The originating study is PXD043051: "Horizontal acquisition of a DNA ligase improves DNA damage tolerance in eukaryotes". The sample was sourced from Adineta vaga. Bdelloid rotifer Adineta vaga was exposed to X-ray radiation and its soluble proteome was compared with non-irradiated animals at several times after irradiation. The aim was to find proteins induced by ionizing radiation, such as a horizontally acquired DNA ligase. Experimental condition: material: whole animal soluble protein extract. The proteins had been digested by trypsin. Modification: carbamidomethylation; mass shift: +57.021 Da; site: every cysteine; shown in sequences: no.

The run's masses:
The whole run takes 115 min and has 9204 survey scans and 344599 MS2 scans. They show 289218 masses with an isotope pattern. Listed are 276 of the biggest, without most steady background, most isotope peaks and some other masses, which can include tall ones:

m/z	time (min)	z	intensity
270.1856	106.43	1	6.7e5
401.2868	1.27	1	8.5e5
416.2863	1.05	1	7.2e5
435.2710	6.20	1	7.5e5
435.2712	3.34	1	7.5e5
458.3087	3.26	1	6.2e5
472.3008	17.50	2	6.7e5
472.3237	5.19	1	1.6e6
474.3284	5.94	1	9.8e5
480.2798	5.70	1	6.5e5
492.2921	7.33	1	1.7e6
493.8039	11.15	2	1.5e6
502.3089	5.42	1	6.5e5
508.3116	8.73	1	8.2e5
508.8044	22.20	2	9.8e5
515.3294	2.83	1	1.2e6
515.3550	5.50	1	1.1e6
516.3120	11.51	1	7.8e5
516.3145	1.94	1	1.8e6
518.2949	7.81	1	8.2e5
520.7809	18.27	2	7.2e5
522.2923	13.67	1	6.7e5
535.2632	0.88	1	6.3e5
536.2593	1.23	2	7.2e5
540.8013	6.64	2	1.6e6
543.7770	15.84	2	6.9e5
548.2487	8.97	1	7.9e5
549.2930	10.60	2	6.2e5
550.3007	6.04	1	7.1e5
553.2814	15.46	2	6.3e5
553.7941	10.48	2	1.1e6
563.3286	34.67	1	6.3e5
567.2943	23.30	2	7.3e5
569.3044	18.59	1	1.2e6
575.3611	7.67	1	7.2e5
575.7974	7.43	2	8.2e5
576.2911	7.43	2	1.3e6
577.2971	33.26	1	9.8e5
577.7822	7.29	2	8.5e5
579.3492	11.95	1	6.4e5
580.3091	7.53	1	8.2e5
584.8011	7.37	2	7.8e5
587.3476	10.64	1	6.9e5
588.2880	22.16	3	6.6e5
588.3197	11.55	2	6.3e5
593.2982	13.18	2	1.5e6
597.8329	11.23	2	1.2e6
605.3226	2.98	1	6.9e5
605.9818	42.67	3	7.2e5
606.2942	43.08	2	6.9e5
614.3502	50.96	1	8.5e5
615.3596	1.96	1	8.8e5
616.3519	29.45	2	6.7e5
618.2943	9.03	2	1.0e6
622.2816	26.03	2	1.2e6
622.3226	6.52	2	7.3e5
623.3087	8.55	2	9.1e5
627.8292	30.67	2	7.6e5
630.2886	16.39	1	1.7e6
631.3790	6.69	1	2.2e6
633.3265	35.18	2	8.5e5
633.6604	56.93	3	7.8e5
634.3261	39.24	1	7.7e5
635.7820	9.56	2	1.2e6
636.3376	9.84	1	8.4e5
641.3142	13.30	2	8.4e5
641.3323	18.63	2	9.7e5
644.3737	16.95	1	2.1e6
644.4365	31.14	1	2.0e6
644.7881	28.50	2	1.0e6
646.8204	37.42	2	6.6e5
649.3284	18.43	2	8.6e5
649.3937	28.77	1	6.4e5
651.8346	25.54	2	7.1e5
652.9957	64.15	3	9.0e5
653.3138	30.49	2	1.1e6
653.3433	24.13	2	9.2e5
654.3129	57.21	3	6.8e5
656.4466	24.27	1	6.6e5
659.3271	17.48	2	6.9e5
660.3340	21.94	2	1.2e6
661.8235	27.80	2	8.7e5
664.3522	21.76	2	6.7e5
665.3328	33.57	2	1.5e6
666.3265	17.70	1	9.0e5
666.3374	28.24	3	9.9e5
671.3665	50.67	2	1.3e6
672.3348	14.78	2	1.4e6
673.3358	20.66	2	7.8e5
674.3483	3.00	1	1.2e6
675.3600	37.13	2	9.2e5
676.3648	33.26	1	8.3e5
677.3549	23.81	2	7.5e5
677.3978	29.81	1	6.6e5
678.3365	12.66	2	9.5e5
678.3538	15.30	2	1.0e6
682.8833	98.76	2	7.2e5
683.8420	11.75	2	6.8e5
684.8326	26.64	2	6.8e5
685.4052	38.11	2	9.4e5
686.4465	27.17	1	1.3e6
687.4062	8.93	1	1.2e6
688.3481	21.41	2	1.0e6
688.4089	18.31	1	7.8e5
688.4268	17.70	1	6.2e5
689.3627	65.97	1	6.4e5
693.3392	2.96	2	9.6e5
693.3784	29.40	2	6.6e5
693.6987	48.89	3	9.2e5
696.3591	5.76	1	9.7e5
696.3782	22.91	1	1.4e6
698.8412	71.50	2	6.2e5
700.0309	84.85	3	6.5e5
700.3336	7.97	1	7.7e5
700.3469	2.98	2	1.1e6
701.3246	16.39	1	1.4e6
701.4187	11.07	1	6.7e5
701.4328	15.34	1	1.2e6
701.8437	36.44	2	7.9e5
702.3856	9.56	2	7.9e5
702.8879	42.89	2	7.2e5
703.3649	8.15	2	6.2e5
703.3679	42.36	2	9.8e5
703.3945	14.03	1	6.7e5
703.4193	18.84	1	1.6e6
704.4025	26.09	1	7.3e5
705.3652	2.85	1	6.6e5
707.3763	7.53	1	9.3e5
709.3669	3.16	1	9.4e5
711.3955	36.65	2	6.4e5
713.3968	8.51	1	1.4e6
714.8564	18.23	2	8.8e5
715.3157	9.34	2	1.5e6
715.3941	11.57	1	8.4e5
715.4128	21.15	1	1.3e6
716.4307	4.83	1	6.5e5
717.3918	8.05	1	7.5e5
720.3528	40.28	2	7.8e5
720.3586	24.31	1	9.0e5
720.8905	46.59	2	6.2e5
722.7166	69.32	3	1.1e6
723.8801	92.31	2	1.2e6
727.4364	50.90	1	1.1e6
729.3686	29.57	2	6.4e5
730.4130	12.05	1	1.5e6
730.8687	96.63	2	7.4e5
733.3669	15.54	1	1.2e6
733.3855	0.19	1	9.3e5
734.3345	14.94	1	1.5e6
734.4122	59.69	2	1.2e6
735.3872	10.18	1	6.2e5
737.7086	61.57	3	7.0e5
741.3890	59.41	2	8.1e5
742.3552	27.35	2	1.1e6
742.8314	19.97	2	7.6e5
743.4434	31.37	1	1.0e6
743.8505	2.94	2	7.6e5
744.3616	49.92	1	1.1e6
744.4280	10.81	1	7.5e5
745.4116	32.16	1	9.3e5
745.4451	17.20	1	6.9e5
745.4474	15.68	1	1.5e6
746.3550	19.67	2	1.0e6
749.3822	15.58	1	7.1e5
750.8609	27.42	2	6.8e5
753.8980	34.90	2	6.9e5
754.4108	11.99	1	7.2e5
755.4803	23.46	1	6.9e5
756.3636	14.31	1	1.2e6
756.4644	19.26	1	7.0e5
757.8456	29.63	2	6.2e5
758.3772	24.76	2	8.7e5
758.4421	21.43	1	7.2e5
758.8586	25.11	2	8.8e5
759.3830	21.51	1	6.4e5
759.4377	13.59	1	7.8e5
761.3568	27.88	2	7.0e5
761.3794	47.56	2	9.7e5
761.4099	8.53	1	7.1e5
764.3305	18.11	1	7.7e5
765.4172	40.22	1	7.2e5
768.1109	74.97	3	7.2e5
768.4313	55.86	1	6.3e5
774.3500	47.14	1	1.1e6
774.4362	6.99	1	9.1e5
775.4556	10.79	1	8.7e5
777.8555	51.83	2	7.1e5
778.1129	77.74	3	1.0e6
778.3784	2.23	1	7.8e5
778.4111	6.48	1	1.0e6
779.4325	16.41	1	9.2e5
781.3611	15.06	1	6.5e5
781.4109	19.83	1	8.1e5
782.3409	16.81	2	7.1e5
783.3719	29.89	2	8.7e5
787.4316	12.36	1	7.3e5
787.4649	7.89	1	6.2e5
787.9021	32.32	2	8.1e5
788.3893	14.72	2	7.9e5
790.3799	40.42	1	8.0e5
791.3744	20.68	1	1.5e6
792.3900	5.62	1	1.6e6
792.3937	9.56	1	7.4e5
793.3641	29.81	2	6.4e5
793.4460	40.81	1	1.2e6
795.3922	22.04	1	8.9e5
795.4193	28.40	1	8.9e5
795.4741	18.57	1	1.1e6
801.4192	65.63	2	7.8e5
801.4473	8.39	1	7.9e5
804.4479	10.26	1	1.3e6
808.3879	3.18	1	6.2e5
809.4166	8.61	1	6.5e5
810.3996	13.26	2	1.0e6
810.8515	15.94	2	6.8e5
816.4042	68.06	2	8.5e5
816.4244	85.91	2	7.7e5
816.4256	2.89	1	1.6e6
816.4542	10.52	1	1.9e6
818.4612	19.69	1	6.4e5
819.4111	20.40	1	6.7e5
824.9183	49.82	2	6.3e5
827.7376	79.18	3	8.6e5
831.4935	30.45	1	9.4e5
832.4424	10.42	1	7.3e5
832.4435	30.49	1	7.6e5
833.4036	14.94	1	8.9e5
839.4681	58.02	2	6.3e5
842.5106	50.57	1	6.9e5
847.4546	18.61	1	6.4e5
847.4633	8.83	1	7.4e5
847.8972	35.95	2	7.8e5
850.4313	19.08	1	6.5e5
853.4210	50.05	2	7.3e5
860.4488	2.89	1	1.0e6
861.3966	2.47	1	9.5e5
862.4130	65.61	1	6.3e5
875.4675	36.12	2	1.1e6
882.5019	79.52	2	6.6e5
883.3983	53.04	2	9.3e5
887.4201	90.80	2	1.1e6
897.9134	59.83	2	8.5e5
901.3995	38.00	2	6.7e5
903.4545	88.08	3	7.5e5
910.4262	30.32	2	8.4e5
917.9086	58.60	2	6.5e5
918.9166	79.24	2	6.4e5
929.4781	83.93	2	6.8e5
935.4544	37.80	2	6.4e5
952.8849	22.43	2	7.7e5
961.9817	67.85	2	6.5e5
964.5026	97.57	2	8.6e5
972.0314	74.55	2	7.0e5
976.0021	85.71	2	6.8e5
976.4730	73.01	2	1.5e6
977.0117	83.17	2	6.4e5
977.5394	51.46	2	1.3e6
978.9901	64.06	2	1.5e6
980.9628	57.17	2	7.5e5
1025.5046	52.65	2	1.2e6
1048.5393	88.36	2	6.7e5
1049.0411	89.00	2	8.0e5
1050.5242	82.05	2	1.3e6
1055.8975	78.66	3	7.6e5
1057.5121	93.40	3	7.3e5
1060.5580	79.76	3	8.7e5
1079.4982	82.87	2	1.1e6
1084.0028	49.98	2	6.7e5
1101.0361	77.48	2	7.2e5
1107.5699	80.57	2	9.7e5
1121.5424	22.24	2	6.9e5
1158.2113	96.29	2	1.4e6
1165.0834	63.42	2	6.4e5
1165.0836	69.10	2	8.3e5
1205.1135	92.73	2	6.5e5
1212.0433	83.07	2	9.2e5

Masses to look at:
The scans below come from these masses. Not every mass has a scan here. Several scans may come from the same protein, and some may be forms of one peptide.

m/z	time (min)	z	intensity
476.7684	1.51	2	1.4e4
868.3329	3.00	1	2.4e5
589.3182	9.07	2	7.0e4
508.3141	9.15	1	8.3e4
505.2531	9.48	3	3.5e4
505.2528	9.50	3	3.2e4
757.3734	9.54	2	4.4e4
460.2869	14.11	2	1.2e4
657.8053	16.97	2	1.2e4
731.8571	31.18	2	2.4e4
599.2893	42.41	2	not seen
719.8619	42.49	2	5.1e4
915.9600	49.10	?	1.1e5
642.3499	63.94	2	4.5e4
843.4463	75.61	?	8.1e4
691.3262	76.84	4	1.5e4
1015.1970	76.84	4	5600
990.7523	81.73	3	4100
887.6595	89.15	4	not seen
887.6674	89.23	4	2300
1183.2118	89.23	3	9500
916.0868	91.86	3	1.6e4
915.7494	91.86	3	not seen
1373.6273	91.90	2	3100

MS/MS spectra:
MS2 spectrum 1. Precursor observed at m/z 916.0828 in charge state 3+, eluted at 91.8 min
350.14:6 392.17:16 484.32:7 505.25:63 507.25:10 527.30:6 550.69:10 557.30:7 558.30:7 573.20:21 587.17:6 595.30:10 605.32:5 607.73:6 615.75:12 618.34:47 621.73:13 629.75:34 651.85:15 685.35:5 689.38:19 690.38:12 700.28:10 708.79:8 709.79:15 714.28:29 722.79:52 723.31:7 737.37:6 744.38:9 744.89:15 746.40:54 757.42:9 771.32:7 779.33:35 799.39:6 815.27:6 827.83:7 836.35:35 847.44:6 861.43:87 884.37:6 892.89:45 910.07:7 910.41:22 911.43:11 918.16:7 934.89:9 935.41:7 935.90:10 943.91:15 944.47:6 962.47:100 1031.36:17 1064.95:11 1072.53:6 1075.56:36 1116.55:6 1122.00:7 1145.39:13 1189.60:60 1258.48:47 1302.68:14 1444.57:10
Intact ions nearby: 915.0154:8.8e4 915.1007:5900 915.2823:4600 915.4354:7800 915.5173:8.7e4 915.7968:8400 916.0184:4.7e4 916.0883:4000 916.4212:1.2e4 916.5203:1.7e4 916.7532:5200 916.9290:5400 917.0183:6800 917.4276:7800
Ranking:
1) CQ[Deamidated]HCDLTDNLWLNLTDGAILCGR (fairly confident)
Source protein: Ubiquitin carboxyl-terminal hydrolase (EDS130_LOCUS22421, A0A814SF83, Adineta ricciae)
Assigned peaks:
y3: 392.17
y4: 505.25
int. NLWL: 527.30
b9++: 573.20
b4: 587.17
y11++: 595.30
y5: 618.34
b10++: 629.75
y12++: 651.85
y6: 689.38
b11-NH3++: 714.28
b11++: 722.79
y13++: 744.89
y7: 746.40
b12++: 779.33
b6: 815.27
b13-NH3++: 827.83
b13++: 836.35
y8: 861.43
b14-NH3++: 884.37
b14++: 892.89
precursor-H2O+++: 910.07
precursor-NH3+++: 910.41
b15-NH3++: 934.89
y9-H2O: 944.47
y9: 962.47
b8: 1031.36
b18++: 1064.95
y10: 1075.56
b9: 1145.39
y11: 1189.60
b10: 1258.48
y12: 1302.68
b11: 1444.57

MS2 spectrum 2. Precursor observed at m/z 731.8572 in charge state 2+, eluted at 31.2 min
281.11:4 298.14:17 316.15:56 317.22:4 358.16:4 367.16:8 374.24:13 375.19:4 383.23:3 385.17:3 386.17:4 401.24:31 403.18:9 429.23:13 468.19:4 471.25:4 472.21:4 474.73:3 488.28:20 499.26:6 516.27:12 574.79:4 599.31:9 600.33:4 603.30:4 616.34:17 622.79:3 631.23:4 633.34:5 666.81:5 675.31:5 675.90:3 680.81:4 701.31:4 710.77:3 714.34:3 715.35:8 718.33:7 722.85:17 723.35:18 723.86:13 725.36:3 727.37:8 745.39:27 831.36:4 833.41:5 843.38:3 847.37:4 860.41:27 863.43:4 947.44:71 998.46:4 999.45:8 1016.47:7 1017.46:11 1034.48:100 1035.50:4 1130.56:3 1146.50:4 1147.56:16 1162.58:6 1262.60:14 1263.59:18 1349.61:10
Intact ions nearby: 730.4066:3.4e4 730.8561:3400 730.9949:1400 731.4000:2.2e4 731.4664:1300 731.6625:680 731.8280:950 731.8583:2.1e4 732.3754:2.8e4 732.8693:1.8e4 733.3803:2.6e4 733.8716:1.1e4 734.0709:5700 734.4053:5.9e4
Ranking:
1) ESVSISDENIQNK (confident)
Source protein: Uncharacterized protein (EDS130_LOCUS33202, A0A815HCB4, Adineta ricciae)
Assigned peaks:
b3-H2O: 298.14
b3: 316.15
a4: 375.19
b4-H2O: 385.17
b4: 403.18
int. DENI: 472.21
b5: 516.27
y5-NH3: 599.31
b6: 603.30
y5: 616.34
b7: 718.33
precursor-H2O++: 722.85
precursor-NH3++: 723.35
y6-H2O: 727.37
y6: 745.39
y7-NH3: 843.38
b8: 847.37
y7: 860.41
y8: 947.44
y10: 1147.56

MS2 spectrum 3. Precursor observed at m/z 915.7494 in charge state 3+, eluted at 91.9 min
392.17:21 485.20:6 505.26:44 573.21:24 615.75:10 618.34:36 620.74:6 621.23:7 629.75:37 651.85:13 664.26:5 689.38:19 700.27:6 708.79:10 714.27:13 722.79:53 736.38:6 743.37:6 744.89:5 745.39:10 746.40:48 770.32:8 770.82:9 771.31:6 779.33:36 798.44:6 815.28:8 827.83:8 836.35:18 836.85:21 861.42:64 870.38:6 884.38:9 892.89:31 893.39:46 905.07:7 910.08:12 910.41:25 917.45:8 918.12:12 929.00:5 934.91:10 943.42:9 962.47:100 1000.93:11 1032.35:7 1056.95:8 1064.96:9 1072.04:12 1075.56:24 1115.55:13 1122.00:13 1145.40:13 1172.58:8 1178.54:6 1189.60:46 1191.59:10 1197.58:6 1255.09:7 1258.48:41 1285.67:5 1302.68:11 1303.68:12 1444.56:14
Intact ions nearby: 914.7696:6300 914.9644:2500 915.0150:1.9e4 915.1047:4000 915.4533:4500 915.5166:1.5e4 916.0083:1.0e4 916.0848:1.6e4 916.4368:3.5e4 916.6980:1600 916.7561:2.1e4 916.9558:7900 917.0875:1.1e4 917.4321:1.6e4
Against scan 1, the neutral mass is about 1.00 Da lighter. Recurring here: that scan's y7, y8, y9, y10, y11, y12, y12++ and y13++.
Ranking:
1) CQHCDLTDNLWLNLTDGAILCGR (fairly confident)
Source protein: Ubiquitin carboxyl-terminal hydrolase (EDS130_LOCUS22421, A0A814SF83, Adineta ricciae)
Assigned peaks:
y3: 392.17
y4: 505.26
y5: 618.34
b10-NH3++: 620.74
y12++: 651.85
y6: 689.38
y13-NH3++: 736.38
y13++: 744.89
y7: 746.40
b12-NH3++: 770.32
b12-NH3++ isotope: 770.82
y8: 861.42
precursor-NH3+++: 910.08
precursor-NH3+++ isotope: 910.41
y9: 962.47
y10: 1075.56
y11-NH3: 1172.58
y11: 1189.60
y12-NH3: 1285.67
y12: 1302.68
y12 isotope: 1303.68

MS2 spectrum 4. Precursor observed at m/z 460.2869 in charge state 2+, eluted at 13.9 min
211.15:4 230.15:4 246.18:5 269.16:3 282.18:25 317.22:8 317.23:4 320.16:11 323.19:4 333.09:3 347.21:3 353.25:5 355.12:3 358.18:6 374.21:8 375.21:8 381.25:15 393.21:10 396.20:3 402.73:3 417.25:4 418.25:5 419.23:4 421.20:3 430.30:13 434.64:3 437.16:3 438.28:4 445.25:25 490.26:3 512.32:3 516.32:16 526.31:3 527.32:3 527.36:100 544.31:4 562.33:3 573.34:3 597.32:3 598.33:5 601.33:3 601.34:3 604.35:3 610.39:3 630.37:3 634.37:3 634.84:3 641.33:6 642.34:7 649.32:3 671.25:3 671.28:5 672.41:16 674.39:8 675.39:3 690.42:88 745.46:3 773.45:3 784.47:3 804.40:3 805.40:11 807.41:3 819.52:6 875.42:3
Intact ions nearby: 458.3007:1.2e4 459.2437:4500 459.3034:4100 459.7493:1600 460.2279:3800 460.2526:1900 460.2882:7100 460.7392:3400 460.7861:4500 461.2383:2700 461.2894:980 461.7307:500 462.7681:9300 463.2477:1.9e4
Ranking:
1) TKYPLAVK (confident)
Source protein: Ubiquitin carboxyl-terminal hydrolase (EDS130_LOCUS22421, A0A814SF83, Adineta ricciae)
Assigned peaks:
b2: 230.15
y2: 246.18
int. PLA: 282.18
y3: 317.22
int. YPL: 374.21
b3-H2O: 375.21
int. PLAV: 381.25
b3: 393.21
y4: 430.30
int. YPLA: 445.25
b4: 490.26
y5: 527.36
b6: 674.39
y6: 690.42
a7: 745.46
b7: 773.45

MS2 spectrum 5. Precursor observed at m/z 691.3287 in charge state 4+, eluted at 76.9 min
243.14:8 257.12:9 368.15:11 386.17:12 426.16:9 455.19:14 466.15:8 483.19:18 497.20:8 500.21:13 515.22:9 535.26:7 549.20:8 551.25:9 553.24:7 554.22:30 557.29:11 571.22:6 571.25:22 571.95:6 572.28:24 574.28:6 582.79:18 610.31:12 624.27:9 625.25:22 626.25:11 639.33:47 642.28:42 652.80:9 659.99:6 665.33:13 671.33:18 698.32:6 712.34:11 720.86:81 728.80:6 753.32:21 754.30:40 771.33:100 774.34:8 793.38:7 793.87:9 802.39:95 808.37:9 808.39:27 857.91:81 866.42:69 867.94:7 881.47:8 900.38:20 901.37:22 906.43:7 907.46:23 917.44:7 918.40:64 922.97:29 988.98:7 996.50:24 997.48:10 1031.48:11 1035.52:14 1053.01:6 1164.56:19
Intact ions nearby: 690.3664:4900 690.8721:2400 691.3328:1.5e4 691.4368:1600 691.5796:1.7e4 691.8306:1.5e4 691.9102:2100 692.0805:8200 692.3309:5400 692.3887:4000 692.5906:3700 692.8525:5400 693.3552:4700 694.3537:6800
Ranking:
1) QQQDAAEFLQYYIEQVHNHCLK (confident)
Source protein: Ubiquitin carboxyl-terminal hydrolase (EDS130_LOCUS22421, A0A814SF83, Adineta ricciae)
Assigned peaks:
int. IE: 243.14
b2: 257.12
b3-NH3: 368.15
int. QYY: 455.19
b4-NH3: 483.19
b4: 500.21
y12+++: 535.26
int. HNHC: 549.20
b5-H2O: 553.24
b5-NH3: 554.22
y4: 557.29
b5: 571.25
y9++: 582.79
b6-H2O: 624.27
b6-NH3: 625.25
y10++: 639.33
b6: 642.28
y5: 671.33
y11-NH3++: 712.34
y11++: 720.86
b7-H2O: 753.32
b7-NH3: 754.30
b7: 771.33
y19+++: 793.38
y12-NH3++: 793.87
y12++: 802.39
y6: 808.39
y13-NH3++: 857.91
y13++: 866.42
b8-H2O: 900.38
b8-NH3: 901.37
y7: 907.46
b8: 918.40
y14++: 922.97
y15++: 996.50
b9: 1031.48
y8: 1035.52
y9: 1164.56

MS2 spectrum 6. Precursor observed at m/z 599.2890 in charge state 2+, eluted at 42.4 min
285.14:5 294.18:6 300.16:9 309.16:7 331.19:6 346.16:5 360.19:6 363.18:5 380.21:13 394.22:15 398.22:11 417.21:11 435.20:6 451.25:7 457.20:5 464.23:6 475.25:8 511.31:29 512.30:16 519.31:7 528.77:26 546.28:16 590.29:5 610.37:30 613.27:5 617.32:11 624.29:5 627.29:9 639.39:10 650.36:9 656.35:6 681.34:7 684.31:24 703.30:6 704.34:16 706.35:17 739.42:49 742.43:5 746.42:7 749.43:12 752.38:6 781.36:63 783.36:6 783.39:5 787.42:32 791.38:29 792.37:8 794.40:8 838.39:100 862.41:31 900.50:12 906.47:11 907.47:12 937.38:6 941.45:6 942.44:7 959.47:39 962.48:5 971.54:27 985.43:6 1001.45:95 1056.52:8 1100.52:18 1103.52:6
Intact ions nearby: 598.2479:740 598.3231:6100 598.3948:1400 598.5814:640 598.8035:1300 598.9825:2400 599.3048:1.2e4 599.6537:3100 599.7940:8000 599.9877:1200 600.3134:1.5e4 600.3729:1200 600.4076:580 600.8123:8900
Ranking:
1) PVYGPGYTGMR (confident)
Source protein: Ubiquitin carboxyl-terminal hydrolase (EDS130_LOCUS22421, A0A814SF83, Adineta ricciae)
Assigned peaks:
b3: 360.19
y3: 363.18
b4: 417.21
y4: 464.23
precursor-H2O++: 590.29
y5: 627.29
y6: 684.31
y7: 781.36
y8: 838.39
y9: 1001.45
y10: 1100.52

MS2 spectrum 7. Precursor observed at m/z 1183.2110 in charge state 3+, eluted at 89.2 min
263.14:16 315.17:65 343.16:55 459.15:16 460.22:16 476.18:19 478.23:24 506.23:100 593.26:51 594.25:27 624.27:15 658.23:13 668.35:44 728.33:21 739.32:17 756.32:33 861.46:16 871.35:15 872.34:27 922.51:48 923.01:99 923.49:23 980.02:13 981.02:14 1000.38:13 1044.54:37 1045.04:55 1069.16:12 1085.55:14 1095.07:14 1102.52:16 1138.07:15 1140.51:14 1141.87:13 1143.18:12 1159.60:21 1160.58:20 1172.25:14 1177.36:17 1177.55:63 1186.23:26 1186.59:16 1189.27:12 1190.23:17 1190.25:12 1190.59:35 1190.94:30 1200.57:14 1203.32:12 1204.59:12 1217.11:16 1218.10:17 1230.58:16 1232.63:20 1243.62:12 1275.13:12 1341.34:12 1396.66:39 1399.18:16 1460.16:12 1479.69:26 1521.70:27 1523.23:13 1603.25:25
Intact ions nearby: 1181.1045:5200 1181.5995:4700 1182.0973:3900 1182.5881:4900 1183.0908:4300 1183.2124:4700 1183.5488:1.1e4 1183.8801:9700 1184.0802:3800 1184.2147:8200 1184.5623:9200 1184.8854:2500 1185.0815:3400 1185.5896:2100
Ranking: no peptide assigned

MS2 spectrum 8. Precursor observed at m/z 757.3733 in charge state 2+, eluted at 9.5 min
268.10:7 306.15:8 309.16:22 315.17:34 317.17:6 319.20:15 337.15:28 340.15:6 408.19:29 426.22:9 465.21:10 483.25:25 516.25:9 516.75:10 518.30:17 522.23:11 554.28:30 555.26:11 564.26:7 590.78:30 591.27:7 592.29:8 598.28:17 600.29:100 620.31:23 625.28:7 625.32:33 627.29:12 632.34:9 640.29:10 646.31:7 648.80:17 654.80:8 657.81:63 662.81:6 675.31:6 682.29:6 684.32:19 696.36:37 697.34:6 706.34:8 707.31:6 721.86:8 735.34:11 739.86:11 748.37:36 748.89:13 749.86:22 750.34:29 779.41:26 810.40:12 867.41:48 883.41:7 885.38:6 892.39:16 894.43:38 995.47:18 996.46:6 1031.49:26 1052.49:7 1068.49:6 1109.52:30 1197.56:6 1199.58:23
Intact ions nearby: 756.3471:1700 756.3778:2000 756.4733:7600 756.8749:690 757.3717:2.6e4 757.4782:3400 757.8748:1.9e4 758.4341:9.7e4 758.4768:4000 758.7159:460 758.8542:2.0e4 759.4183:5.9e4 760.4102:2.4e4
Ranking:
1) AKDPAHDFNAQTAK (confident)
Source protein: Ubiquitin carboxyl-terminal hydrolase (EDS130_LOCUS22421, A0A814SF83, Adineta ricciae)
Assigned peaks:
int. PAH: 306.15
b3: 315.17
y3: 319.20
y9++: 516.25
y9++ isotope: 516.75
y5: 518.30
b11++: 598.28
y11++: 600.29
b6: 620.31
y6: 632.34
b12-NH3++: 640.29
b12++: 648.80
y12++: 657.81
b13-H2O++: 675.31
int. PAHDFN: 682.29
b13++: 684.32
y13++: 721.86
b7: 735.34
precursor-H2O++: 748.37
y7: 779.41
y8: 894.43
b9: 996.46
y9: 1031.49
y11: 1199.58

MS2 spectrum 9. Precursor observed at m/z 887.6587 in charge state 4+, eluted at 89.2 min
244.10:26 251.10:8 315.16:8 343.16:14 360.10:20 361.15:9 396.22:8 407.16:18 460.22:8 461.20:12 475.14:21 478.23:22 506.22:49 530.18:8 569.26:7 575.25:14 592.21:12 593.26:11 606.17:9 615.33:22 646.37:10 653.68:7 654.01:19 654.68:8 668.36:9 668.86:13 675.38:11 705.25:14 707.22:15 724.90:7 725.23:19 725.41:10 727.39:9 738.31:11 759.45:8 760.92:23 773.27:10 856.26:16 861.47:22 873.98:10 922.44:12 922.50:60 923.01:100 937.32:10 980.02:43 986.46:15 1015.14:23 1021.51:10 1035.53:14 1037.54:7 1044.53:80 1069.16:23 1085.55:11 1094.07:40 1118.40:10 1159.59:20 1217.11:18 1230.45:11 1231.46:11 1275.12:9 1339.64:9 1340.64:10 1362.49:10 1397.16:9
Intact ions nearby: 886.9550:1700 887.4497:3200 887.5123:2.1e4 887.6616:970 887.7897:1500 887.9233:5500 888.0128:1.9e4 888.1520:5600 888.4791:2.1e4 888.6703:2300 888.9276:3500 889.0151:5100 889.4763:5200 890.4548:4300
Ranking: unassigned

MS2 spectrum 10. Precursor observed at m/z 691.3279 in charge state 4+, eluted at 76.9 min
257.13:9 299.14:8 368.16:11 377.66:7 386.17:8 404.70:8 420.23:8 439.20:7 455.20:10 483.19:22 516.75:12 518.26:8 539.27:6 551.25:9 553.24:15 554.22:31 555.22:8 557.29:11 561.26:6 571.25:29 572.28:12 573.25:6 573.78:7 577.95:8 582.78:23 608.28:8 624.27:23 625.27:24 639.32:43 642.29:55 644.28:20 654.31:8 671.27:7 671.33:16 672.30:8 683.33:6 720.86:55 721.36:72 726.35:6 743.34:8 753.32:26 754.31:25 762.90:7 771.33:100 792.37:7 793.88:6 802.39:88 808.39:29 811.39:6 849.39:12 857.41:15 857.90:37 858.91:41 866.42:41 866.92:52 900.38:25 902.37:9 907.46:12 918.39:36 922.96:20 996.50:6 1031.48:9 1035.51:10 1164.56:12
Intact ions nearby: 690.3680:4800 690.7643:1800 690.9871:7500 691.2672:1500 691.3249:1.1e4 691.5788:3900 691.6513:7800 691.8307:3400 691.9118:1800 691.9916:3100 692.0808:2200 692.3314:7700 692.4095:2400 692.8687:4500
The same precursor as scan 5 and at about the same time. Shared peaks include scan 5's y9, y9++, y10++, y11++, y12++, y13++, y14++ and y15++.
Ranking:
1) QQQDAAEFLQYYIEQVHNHCLK (confident)
Source protein: Ubiquitin carboxyl-terminal hydrolase (EDS130_LOCUS22421, A0A814SF83, Adineta ricciae)
Assigned peaks:
b2: 257.13
b3-NH3: 368.16
y6++: 404.70
y3: 420.23
int. QYY: 455.20
b4-NH3: 483.19
y8++: 518.26
b5-H2O: 553.24
b5-NH3: 554.22
y4: 557.29
b5: 571.25
y9-H2O++: 573.78
y13+++: 577.95
y9++: 582.78
b6-H2O: 624.27
b6-NH3: 625.27
y10++: 639.32
b6: 642.29
y5-NH3: 654.31
y5: 671.33
y11++: 720.86
y11++ isotope: 721.36
b7-H2O: 753.32
b7-NH3: 754.31
b7: 771.33
y12-NH3++: 793.88
y12++: 802.39
y6: 808.39
y13-H2O++: 857.41
y13-NH3++: 857.90
y13++: 866.42
y13++ isotope: 866.92
b8-H2O: 900.38
y7: 907.46
b8: 918.39
y14++: 922.96
y15++: 996.50
b9: 1031.48
y8: 1035.51
y9: 1164.56

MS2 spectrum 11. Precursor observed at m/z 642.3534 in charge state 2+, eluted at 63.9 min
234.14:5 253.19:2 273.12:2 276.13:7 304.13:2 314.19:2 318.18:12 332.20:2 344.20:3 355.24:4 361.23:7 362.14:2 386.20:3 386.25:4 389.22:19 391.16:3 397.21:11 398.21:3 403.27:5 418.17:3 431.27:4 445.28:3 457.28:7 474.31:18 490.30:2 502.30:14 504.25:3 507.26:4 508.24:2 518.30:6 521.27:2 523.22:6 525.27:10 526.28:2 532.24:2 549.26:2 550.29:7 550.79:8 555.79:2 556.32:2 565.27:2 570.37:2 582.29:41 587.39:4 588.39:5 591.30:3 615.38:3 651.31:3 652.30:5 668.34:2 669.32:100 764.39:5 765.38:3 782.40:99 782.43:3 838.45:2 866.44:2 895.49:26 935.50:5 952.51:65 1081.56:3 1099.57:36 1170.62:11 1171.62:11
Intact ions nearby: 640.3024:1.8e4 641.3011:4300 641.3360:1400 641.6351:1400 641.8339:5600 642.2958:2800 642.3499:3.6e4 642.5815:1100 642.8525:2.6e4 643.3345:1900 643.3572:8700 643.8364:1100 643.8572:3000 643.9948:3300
Ranking:
1) LAFGLLSGQYSK (confident)
Source protein: Ubiquitin carboxyl-terminal hydrolase (EDS130_LOCUS22421, A0A814SF83, Adineta ricciae)
Assigned peaks:
y2: 234.14
int. SGQ: 273.12
int. AFG: 276.13
b3-H2O: 314.19
int. FGL: 318.18
b3: 332.20
a4: 361.23
int. LSGQ: 386.20
b4: 389.22
y3: 397.21
int. FGLL: 431.27
a5: 474.31
b5: 502.30
y4-H2O: 507.26
y4-NH3: 508.24
y4: 525.27
y10++: 550.29
y10++ isotope: 550.79
y5-NH3: 565.27
y5: 582.29
a6: 587.39
b6: 615.38
y6-H2O: 651.31
y6-NH3: 652.30
y6: 669.32
y7-H2O: 764.39
y7-NH3: 765.38
y7: 782.40
y8: 895.49
y9: 952.51
y10-H2O: 1081.56
y10: 1099.57
y11: 1170.62
y11 isotope: 1171.62

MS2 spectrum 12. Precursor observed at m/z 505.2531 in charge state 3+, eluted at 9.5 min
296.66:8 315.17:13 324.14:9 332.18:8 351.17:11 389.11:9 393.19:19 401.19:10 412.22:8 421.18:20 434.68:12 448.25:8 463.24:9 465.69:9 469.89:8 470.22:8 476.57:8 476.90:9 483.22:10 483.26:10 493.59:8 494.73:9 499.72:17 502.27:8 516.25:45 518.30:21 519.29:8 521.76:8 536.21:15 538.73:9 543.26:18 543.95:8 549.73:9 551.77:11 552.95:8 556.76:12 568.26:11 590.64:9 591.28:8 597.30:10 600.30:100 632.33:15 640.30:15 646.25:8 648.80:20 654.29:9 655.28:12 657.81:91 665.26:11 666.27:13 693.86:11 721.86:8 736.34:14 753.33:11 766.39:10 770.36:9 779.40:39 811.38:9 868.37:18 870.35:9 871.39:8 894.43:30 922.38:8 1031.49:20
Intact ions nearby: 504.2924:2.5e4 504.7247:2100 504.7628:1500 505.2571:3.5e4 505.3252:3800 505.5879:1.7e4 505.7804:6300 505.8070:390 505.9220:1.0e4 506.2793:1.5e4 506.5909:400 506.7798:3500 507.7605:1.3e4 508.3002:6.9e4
Same neutral mass as scan 8, in a different charge state and at about the same time. The peaks in common include scan 8's y6, y7, y8, y9, y9++, y11++, y12++ and y13++.
Ranking:
1) AKDPAHDFNAQTAK (confident)
Source protein: Ubiquitin carboxyl-terminal hydrolase (EDS130_LOCUS22421, A0A814SF83, Adineta ricciae)
Assigned peaks:
b3: 315.17
b4: 412.22
int. DPAH: 421.18
b5: 483.26
y9++: 516.25
y5: 518.30
y10-NH3++: 543.26
y10++: 551.77
y11-H2O++: 591.28
y11++: 600.30
y6: 632.33
b12-NH3++: 640.30
b12++: 648.80
y12++: 657.81
y13++: 721.86
y7: 779.40
y8: 894.43
y9: 1031.49

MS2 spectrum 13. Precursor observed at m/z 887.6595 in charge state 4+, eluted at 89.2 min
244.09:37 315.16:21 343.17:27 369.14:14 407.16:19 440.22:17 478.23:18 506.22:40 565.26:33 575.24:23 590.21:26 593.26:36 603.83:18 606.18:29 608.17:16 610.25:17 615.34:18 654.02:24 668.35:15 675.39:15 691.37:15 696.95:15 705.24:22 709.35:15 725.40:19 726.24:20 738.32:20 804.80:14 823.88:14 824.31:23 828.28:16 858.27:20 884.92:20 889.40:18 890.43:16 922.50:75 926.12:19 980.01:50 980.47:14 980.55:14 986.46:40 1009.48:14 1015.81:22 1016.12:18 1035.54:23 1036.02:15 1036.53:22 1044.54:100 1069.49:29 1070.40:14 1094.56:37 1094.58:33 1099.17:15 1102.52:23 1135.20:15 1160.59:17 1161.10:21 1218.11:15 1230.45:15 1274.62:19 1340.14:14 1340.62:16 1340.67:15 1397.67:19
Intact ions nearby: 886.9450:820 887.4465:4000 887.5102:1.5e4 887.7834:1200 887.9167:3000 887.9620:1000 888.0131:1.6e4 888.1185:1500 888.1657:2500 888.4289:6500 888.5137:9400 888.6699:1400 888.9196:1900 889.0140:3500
Ranking: not identified

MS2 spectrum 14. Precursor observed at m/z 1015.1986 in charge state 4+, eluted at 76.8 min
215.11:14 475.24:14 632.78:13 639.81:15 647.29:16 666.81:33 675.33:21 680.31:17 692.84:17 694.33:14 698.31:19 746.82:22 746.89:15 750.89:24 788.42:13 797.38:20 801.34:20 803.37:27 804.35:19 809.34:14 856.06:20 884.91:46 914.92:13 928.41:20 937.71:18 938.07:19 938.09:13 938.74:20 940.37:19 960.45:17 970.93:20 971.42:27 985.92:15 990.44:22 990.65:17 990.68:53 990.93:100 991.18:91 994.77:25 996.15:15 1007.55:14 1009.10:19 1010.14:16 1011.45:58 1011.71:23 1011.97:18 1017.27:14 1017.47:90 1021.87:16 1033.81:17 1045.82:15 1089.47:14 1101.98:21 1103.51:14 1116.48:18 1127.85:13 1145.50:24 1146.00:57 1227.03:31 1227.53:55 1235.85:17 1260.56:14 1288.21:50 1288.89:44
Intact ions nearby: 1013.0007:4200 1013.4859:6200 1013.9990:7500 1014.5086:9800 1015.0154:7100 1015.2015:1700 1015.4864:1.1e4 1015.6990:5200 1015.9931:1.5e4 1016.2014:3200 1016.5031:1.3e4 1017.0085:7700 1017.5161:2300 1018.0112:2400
Ranking: none found

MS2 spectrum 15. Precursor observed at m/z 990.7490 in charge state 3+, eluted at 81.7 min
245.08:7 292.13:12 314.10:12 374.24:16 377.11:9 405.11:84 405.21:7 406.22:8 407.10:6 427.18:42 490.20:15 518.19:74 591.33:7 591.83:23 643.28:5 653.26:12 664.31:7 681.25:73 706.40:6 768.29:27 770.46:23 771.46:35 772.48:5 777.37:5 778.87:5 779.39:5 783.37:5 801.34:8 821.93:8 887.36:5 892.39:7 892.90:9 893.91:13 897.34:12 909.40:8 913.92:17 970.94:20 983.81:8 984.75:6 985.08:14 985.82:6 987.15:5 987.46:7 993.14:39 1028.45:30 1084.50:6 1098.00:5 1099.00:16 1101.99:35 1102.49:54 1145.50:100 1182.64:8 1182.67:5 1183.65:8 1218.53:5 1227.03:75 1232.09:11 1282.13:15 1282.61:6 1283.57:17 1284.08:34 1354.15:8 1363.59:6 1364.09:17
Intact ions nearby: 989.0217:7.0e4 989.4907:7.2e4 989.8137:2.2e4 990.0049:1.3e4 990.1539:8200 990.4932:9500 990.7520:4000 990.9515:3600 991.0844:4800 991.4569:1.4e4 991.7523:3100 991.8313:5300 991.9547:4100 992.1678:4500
Ranking:
1) DECLYSFDNPESEHGLYICMSTFR (fairly confident)
Source protein: a variant or close relative of Ubiquitin carboxyl-terminal hydrolase (EDS130_LOCUS22421, A0A814SF83, Adineta ricciae)
Assigned peaks:
b2: 245.08
a3: 377.11
b3: 405.11
a4: 490.20
b4: 518.19
a5: 653.26
b5: 681.25
b6: 768.29
y6: 801.34
b7-H2O: 897.34
y22+++: 909.40
y15++: 913.92
y16++: 970.94
precursor-H2O+++: 984.75
precursor-NH3+++: 985.08
y17++: 1028.45
y18++: 1101.99
y18++ isotope: 1102.49
y19++: 1145.50
y20++: 1227.03
y21++: 1283.57
y21++ isotope: 1284.08
y22++: 1363.59
y22++ isotope: 1364.09

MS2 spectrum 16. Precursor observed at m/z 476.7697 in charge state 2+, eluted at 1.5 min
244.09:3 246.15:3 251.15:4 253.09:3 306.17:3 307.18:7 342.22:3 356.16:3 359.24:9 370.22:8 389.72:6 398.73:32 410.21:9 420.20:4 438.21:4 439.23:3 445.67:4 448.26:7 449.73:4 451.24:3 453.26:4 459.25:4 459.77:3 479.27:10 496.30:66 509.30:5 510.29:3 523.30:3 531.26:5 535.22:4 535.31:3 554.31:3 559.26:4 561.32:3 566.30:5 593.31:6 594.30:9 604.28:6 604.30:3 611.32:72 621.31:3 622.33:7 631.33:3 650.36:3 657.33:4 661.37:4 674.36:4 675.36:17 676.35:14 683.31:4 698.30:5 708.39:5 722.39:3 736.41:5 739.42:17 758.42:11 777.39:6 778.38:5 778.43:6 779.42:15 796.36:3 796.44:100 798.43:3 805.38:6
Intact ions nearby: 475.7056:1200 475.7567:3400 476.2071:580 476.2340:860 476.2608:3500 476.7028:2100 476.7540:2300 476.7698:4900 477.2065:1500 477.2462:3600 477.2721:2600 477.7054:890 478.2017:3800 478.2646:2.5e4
Ranking:
1) GVGKDHLAR (confident)
Source protein: Ubiquitin carboxyl-terminal hydrolase (EDS130_LOCUS22421, A0A814SF83, Adineta ricciae)
Assigned peaks:
y2: 246.15
int. DH: 253.09
y5++: 306.17
b4: 342.22
y3: 359.24
y6++: 370.22
b8++: 389.72
y7++: 398.73
int. GKDH: 438.21
b5-H2O: 439.23
y8++: 448.26
y4-NH3: 479.27
y4: 496.30
a6: 566.30
y5-H2O: 593.31
b6: 594.30
y5: 611.32
y6-NH3: 722.39
y6: 739.42
b8: 778.43
y7-NH3: 779.42
y7: 796.44

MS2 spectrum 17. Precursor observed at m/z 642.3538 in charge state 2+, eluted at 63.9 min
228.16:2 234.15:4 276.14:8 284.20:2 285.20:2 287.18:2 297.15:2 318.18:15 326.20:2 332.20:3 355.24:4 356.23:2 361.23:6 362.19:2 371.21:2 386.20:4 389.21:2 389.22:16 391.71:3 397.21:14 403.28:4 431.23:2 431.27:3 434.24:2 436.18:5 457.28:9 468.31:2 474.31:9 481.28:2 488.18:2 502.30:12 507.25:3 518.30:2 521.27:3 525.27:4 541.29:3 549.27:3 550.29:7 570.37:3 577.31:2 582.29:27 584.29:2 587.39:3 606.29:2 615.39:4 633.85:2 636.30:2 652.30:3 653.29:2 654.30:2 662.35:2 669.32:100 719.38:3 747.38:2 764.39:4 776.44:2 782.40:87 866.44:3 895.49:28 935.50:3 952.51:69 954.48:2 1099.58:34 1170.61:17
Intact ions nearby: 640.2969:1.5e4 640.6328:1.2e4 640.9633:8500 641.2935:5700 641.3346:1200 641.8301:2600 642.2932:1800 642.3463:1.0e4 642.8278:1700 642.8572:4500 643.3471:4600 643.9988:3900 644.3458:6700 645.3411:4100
The same precursor as scan 11 and at about the same time. Shared peaks include scan 11's y5, y6, y7, y8, y9, y10, y10++ and y11.
Ranking:
1) LAFGLLSGQYSK (confident)
Source protein: Ubiquitin carboxyl-terminal hydrolase (EDS130_LOCUS22421, A0A814SF83, Adineta ricciae)
Assigned peaks:
y2: 234.15
int. AFG: 276.14
int. GLL: 284.20
int. FGL: 318.18
b3: 332.20
a4: 361.23
b4-H2O: 371.21
int. LSGQ: 386.20
b4: 389.22
y7++: 391.71
y3: 397.21
int. SGQY: 436.18
a5: 474.31
b5: 502.30
y4-H2O: 507.25
y4: 525.27
y10-H2O++: 541.29
y10++: 550.29
y11-NH3++: 577.31
y5: 582.29
a6: 587.39
b6: 615.39
precursor-NH3++: 633.85
y6-NH3: 652.30
y6: 669.32
y7-H2O: 764.39
y7: 782.40
y8: 895.49
y9-NH3: 935.50
y9: 952.51
y10: 1099.58
y11: 1170.61

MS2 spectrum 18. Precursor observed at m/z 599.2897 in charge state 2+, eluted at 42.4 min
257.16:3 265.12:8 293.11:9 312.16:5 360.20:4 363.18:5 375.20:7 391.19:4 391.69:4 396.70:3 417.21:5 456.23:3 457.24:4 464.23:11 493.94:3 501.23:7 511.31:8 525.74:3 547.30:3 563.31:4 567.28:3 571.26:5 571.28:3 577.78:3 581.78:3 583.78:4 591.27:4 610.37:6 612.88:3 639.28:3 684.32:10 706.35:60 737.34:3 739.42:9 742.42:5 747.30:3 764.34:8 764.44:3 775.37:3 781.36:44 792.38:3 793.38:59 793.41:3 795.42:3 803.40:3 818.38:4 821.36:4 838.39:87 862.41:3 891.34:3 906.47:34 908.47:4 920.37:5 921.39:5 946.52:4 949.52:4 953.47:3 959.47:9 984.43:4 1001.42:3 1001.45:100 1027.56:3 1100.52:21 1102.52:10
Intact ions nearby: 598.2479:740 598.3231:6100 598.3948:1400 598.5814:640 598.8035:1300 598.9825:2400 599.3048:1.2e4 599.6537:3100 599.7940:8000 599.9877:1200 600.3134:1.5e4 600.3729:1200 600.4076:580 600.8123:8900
The same precursor as scan 6 and at about the same time. The peaks in common include that scan's b4, y3, y4, y6, y7, y8, y9 and y10.
Ranking:
1) PVYGPGYTGMR (confident)
Source protein: Ubiquitin carboxyl-terminal hydrolase (EDS130_LOCUS22421, A0A814SF83, Adineta ricciae)
Assigned peaks:
int. YT: 265.12
b3: 360.20
y3: 363.18
y7++: 391.19
y7++ isotope: 391.69
b4: 417.21
y4: 464.23
y9++: 501.23
b6: 571.28
y6: 684.32
y7-NH3: 764.34
y7: 781.36
y8-NH3: 821.36
y8: 838.39
y9-NH3: 984.43
y9: 1001.45
y10: 1100.52

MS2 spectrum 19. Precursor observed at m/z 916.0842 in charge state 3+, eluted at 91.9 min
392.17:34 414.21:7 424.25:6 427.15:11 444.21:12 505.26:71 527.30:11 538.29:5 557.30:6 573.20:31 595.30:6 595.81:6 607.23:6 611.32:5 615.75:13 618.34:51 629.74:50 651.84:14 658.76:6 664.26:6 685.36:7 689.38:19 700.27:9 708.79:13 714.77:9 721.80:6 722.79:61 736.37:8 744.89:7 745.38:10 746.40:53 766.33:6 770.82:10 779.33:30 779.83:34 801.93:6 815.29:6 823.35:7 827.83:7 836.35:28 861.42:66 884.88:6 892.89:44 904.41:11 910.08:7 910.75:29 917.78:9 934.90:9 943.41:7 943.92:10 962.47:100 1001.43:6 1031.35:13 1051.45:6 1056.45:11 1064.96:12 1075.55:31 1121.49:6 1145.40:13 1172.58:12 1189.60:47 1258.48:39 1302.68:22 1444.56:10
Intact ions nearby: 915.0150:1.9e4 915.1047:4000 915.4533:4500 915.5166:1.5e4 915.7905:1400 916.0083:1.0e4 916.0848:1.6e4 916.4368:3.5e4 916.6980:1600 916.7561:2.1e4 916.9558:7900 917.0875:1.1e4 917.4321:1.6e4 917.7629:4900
Same precursor as scan 1 and at about the same time. Shared peaks include that scan's y8, y9, y10, y11, y11++, y12, y12++ and y13++.
Ranking:
1) CQ[Deamidated]HCDLTDNLWLNLTDGAILCGR (fairly confident)
Source protein: Ubiquitin carboxyl-terminal hydrolase (EDS130_LOCUS22421, A0A814SF83, Adineta ricciae)
Assigned peaks:
y3: 392.17
int. NLW: 414.21
int. LTDN: 444.21
y4: 505.26
int. NLWL: 527.30
y10++: 538.29
b9++: 573.20
y11++: 595.30
y11++ isotope: 595.81
y5: 618.34
b10++: 629.74
y12++: 651.84
y6: 689.38
b11++: 722.79
y13-NH3++: 736.37
y13++: 744.89
y13++ isotope: 745.38
y7: 746.40
b12-NH3++: 770.82
b12++: 779.33
b12++ isotope: 779.83
b6: 815.29
b13-NH3++: 827.83
b13++: 836.35
y8: 861.42
b14++: 892.89
precursor-H2O+++: 910.08
b15-NH3++: 934.90
b15++: 943.41
b15++ isotope: 943.92
y9: 962.47
b8: 1031.35
b18-NH3++: 1056.45
b18++: 1064.96
y10: 1075.55
b19++: 1121.49
b9: 1145.40
y11-NH3: 1172.58
y11: 1189.60
b10: 1258.48
y12: 1302.68
b11: 1444.56

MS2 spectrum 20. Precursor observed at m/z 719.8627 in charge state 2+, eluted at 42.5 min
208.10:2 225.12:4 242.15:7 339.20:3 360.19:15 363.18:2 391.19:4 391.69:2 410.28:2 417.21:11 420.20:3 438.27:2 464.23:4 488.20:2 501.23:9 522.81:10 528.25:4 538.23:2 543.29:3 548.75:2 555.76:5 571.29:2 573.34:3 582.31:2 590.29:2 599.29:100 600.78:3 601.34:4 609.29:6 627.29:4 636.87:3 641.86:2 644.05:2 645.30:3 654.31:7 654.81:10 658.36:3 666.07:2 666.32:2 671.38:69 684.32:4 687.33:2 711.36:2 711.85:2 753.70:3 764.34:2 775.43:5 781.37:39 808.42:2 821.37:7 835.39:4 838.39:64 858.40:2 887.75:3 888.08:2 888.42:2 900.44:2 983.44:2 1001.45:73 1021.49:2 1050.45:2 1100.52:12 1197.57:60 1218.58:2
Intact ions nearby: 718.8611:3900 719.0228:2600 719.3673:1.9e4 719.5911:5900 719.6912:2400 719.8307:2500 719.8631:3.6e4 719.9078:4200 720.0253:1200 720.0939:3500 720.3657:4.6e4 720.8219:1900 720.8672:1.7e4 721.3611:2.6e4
Compared with scan 18, this peptide measures about 241.15 Da heavier. Recurring here: scan 18's y3, y4, y7, y8, y9, y9++ and y10. Moved by the same mass: that scan's b3 to 601.34 (b5 here), b4 to 658.36 (b6 here).
Ranking:
1) LQPVYGPGYTGMR (confident)
Source protein: Ubiquitin carboxyl-terminal hydrolase (EDS130_LOCUS22421, A0A814SF83, Adineta ricciae)
Assigned peaks:
b2-NH3: 225.12
b2: 242.15
b3: 339.20
int. PVY: 360.19
y3: 363.18
a4: 410.28
int. PVYG: 417.21
b4: 438.27
y4: 464.23
y9++: 501.23
a5: 573.34
y11-H2O++: 590.29
y11++: 599.29
b5: 601.34
y5: 627.29
y12-H2O++: 654.31
y12-NH3++: 654.81
b6: 658.36
y7-NH3: 764.34
y7: 781.37
y8-NH3: 821.37
y8: 838.39
y9-H2O: 983.44
y9: 1001.45
y10: 1100.52
y11: 1197.57

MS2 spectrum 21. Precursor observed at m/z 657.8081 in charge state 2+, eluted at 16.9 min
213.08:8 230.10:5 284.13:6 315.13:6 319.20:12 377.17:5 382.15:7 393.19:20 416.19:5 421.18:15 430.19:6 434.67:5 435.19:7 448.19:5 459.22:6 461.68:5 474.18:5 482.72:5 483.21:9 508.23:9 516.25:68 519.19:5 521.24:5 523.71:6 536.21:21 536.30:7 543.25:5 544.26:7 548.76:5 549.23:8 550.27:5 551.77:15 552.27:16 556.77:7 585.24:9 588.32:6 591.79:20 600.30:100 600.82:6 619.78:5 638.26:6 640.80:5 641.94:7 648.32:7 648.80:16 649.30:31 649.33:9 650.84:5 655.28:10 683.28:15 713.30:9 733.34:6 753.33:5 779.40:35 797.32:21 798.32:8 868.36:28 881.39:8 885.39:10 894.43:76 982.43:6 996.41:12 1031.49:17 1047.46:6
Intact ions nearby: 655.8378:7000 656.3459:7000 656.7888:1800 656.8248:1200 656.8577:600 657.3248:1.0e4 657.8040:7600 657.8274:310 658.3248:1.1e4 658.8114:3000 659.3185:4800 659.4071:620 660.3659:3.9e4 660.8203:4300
Against scan 8, this peptide measures about 199.13 Da lighter. Shared peaks include scan 8's y3, y7, y8, y9, y9++ and y11++. Moved by the same mass, divided by the ion's charge: that scan's b6 to 421.18 (b4 here), b7 to 536.21 (b5 here), b9 to 797.32 (b7 here), b12++ to 549.23 (b10++ here).
Ranking:
1) DPAHDFNAQTAK (confident)
Source protein: Ubiquitin carboxyl-terminal hydrolase (EDS130_LOCUS22421, A0A814SF83, Adineta ricciae)
Assigned peaks:
b3: 284.13
y3: 319.20
a4: 393.19
b4: 421.18
int. DFNA: 448.19
y9++: 516.25
b5: 536.21
y10-NH3++: 543.25
b10++: 549.23
y10++: 551.77
y10++ isotope: 552.27
y11-NH3++: 591.79
y11++: 600.30
precursor-H2O++: 648.80
precursor-NH3++: 649.30
a6: 655.28
b6: 683.28
y7: 779.40
b7: 797.32
b8: 868.36
y8: 894.43
b9: 996.41
y9: 1031.49

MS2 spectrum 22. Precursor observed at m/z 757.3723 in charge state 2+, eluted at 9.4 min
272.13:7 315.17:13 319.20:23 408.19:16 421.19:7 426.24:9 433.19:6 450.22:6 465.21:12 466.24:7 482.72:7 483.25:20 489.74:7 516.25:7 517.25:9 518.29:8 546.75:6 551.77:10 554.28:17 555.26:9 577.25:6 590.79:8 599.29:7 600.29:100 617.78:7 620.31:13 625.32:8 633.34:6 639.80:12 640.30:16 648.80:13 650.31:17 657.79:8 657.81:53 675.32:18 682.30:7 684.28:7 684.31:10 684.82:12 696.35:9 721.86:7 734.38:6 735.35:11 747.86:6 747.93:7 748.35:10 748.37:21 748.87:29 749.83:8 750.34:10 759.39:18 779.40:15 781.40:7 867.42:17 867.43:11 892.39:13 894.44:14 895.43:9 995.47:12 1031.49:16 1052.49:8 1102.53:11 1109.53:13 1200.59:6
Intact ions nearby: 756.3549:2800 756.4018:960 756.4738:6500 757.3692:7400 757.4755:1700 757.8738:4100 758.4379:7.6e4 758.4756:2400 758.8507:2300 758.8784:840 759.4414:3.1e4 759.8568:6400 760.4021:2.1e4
The same precursor as scan 8 and at about the same time. The peaks in common include that scan's y5, y7, y8, y9, y9++, y11++, y12++ and y13++.
Ranking:
1) AKDPAHDFNAQTAK (confident)
Source protein: Ubiquitin carboxyl-terminal hydrolase (EDS130_LOCUS22421, A0A814SF83, Adineta ricciae)
Assigned peaks:
b3: 315.17
y3: 319.20
int. DPAH: 421.19
b8-NH3++: 433.19
b5-NH3: 466.24
b5: 483.25
y9++: 516.25
y5: 518.29
y10++: 551.77
y11++: 600.29
b6: 620.31
b12-H2O++: 639.80
b12-NH3++: 640.30
b12++: 648.80
y12++: 657.81
b13-H2O++: 675.32
b13++: 684.31
b13++ isotope: 684.82
y13++: 721.86
b7: 735.35
precursor-H2O++: 748.37
precursor-NH3++: 748.87
y7: 779.40
y8: 894.44
y9: 1031.49
y10: 1102.53

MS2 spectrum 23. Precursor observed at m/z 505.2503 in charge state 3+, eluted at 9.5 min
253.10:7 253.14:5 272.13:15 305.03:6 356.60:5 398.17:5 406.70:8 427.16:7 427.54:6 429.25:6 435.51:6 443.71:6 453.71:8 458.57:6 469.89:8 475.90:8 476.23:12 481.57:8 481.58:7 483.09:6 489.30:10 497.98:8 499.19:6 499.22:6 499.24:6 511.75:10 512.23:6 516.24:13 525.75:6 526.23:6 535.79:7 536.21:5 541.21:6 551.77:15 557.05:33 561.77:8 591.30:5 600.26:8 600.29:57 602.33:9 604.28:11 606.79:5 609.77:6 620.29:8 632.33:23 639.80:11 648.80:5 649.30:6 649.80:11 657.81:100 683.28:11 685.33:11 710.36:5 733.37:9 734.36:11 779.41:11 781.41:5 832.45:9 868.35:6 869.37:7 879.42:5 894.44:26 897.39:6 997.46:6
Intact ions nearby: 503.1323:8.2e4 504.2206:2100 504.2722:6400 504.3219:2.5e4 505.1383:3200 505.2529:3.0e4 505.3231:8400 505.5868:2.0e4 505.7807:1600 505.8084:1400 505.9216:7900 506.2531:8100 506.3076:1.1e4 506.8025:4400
The same neutral mass as scan 22, at another charge and at about the same time. Recurring here: that scan's b12++, y7, y8, y9++, y10++, y11++ and y12++.
Ranking:
1) AKDPAHDFNAQTAK (confident)
Source protein: Ubiquitin carboxyl-terminal hydrolase (EDS130_LOCUS22421, A0A814SF83, Adineta ricciae)
Assigned peaks:
int. HD: 253.10
y4-H2O: 429.25
y13+++: 481.57
precursor-H2O+++: 499.24
y9++: 516.24
y10++: 551.77
y11-H2O++: 591.30
y11++: 600.29
y6: 632.33
b12-H2O++: 639.80
b12++: 648.80
y12-NH3++: 649.30
y12++: 657.81
y7: 779.41
y8: 894.44

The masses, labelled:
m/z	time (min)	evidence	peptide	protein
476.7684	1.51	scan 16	GVGKDHLAR	Ubiquitin carboxyl-terminal hydrolase (A0A814SF83)
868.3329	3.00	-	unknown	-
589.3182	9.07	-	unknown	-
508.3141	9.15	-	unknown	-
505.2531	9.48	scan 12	AKDPAHDFNAQTAK	Ubiquitin carboxyl-terminal hydrolase (A0A814SF83)
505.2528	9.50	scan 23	AKDPAHDFNAQTAK	Ubiquitin carboxyl-terminal hydrolase (A0A814SF83)
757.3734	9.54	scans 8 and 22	AKDPAHDFNAQTAK	Ubiquitin carboxyl-terminal hydrolase (A0A814SF83)
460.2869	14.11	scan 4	TKYPLAVK	Ubiquitin carboxyl-terminal hydrolase (A0A814SF83)
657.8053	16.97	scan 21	DPAHDFNAQTAK	Ubiquitin carboxyl-terminal hydrolase (A0A814SF83)
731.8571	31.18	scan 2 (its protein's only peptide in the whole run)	ESVSISDENIQNK	Uncharacterized protein (A0A815HCB4) (rests on one peptide)
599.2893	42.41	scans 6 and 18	PVYGPGYTGMR	Ubiquitin carboxyl-terminal hydrolase (A0A814SF83)
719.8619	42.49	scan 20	LQPVYGPGYTGMR	Ubiquitin carboxyl-terminal hydrolase (A0A814SF83)
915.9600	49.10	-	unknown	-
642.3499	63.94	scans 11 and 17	LAFGLLSGQYSK	Ubiquitin carboxyl-terminal hydrolase (A0A814SF83)
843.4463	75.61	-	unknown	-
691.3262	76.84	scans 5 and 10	QQQDAAEFLQYYIEQVHNHCLK	Ubiquitin carboxyl-terminal hydrolase (A0A814SF83)
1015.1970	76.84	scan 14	unknown	-
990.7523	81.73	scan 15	DECLYSFDNPESEHGLYICMSTFR	a variant or close relative of Ubiquitin carboxyl-terminal hydrolase (A0A814SF83)
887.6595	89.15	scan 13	unknown	-
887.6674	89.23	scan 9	unknown	-
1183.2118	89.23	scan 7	unknown	-
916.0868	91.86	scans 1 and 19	CQ[Deamidated]HCDLTDNLWLNLTDGAILCGR	Ubiquitin carboxyl-terminal hydrolase (A0A814SF83)
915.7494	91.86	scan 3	CQHCDLTDNLWLNLTDGAILCGR	Ubiquitin carboxyl-terminal hydrolase (A0A814SF83)
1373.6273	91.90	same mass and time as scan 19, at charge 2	CQ[Deamidated]HCDLTDNLWLNLTDGAILCGR	Ubiquitin carboxyl-terminal hydrolase (A0A814SF83)

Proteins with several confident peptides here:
- Scans 1, 3, 4, 5, 6, 8, 10, 11, 12, 15, 16, 17, 18, 19, 20, 21, 22 and 23: 10 peptides of Ubiquitin carboxyl-terminal hydrolase (EDS130_LOCUS22421, A0A814SF83, Adineta ricciae) or of its close relatives.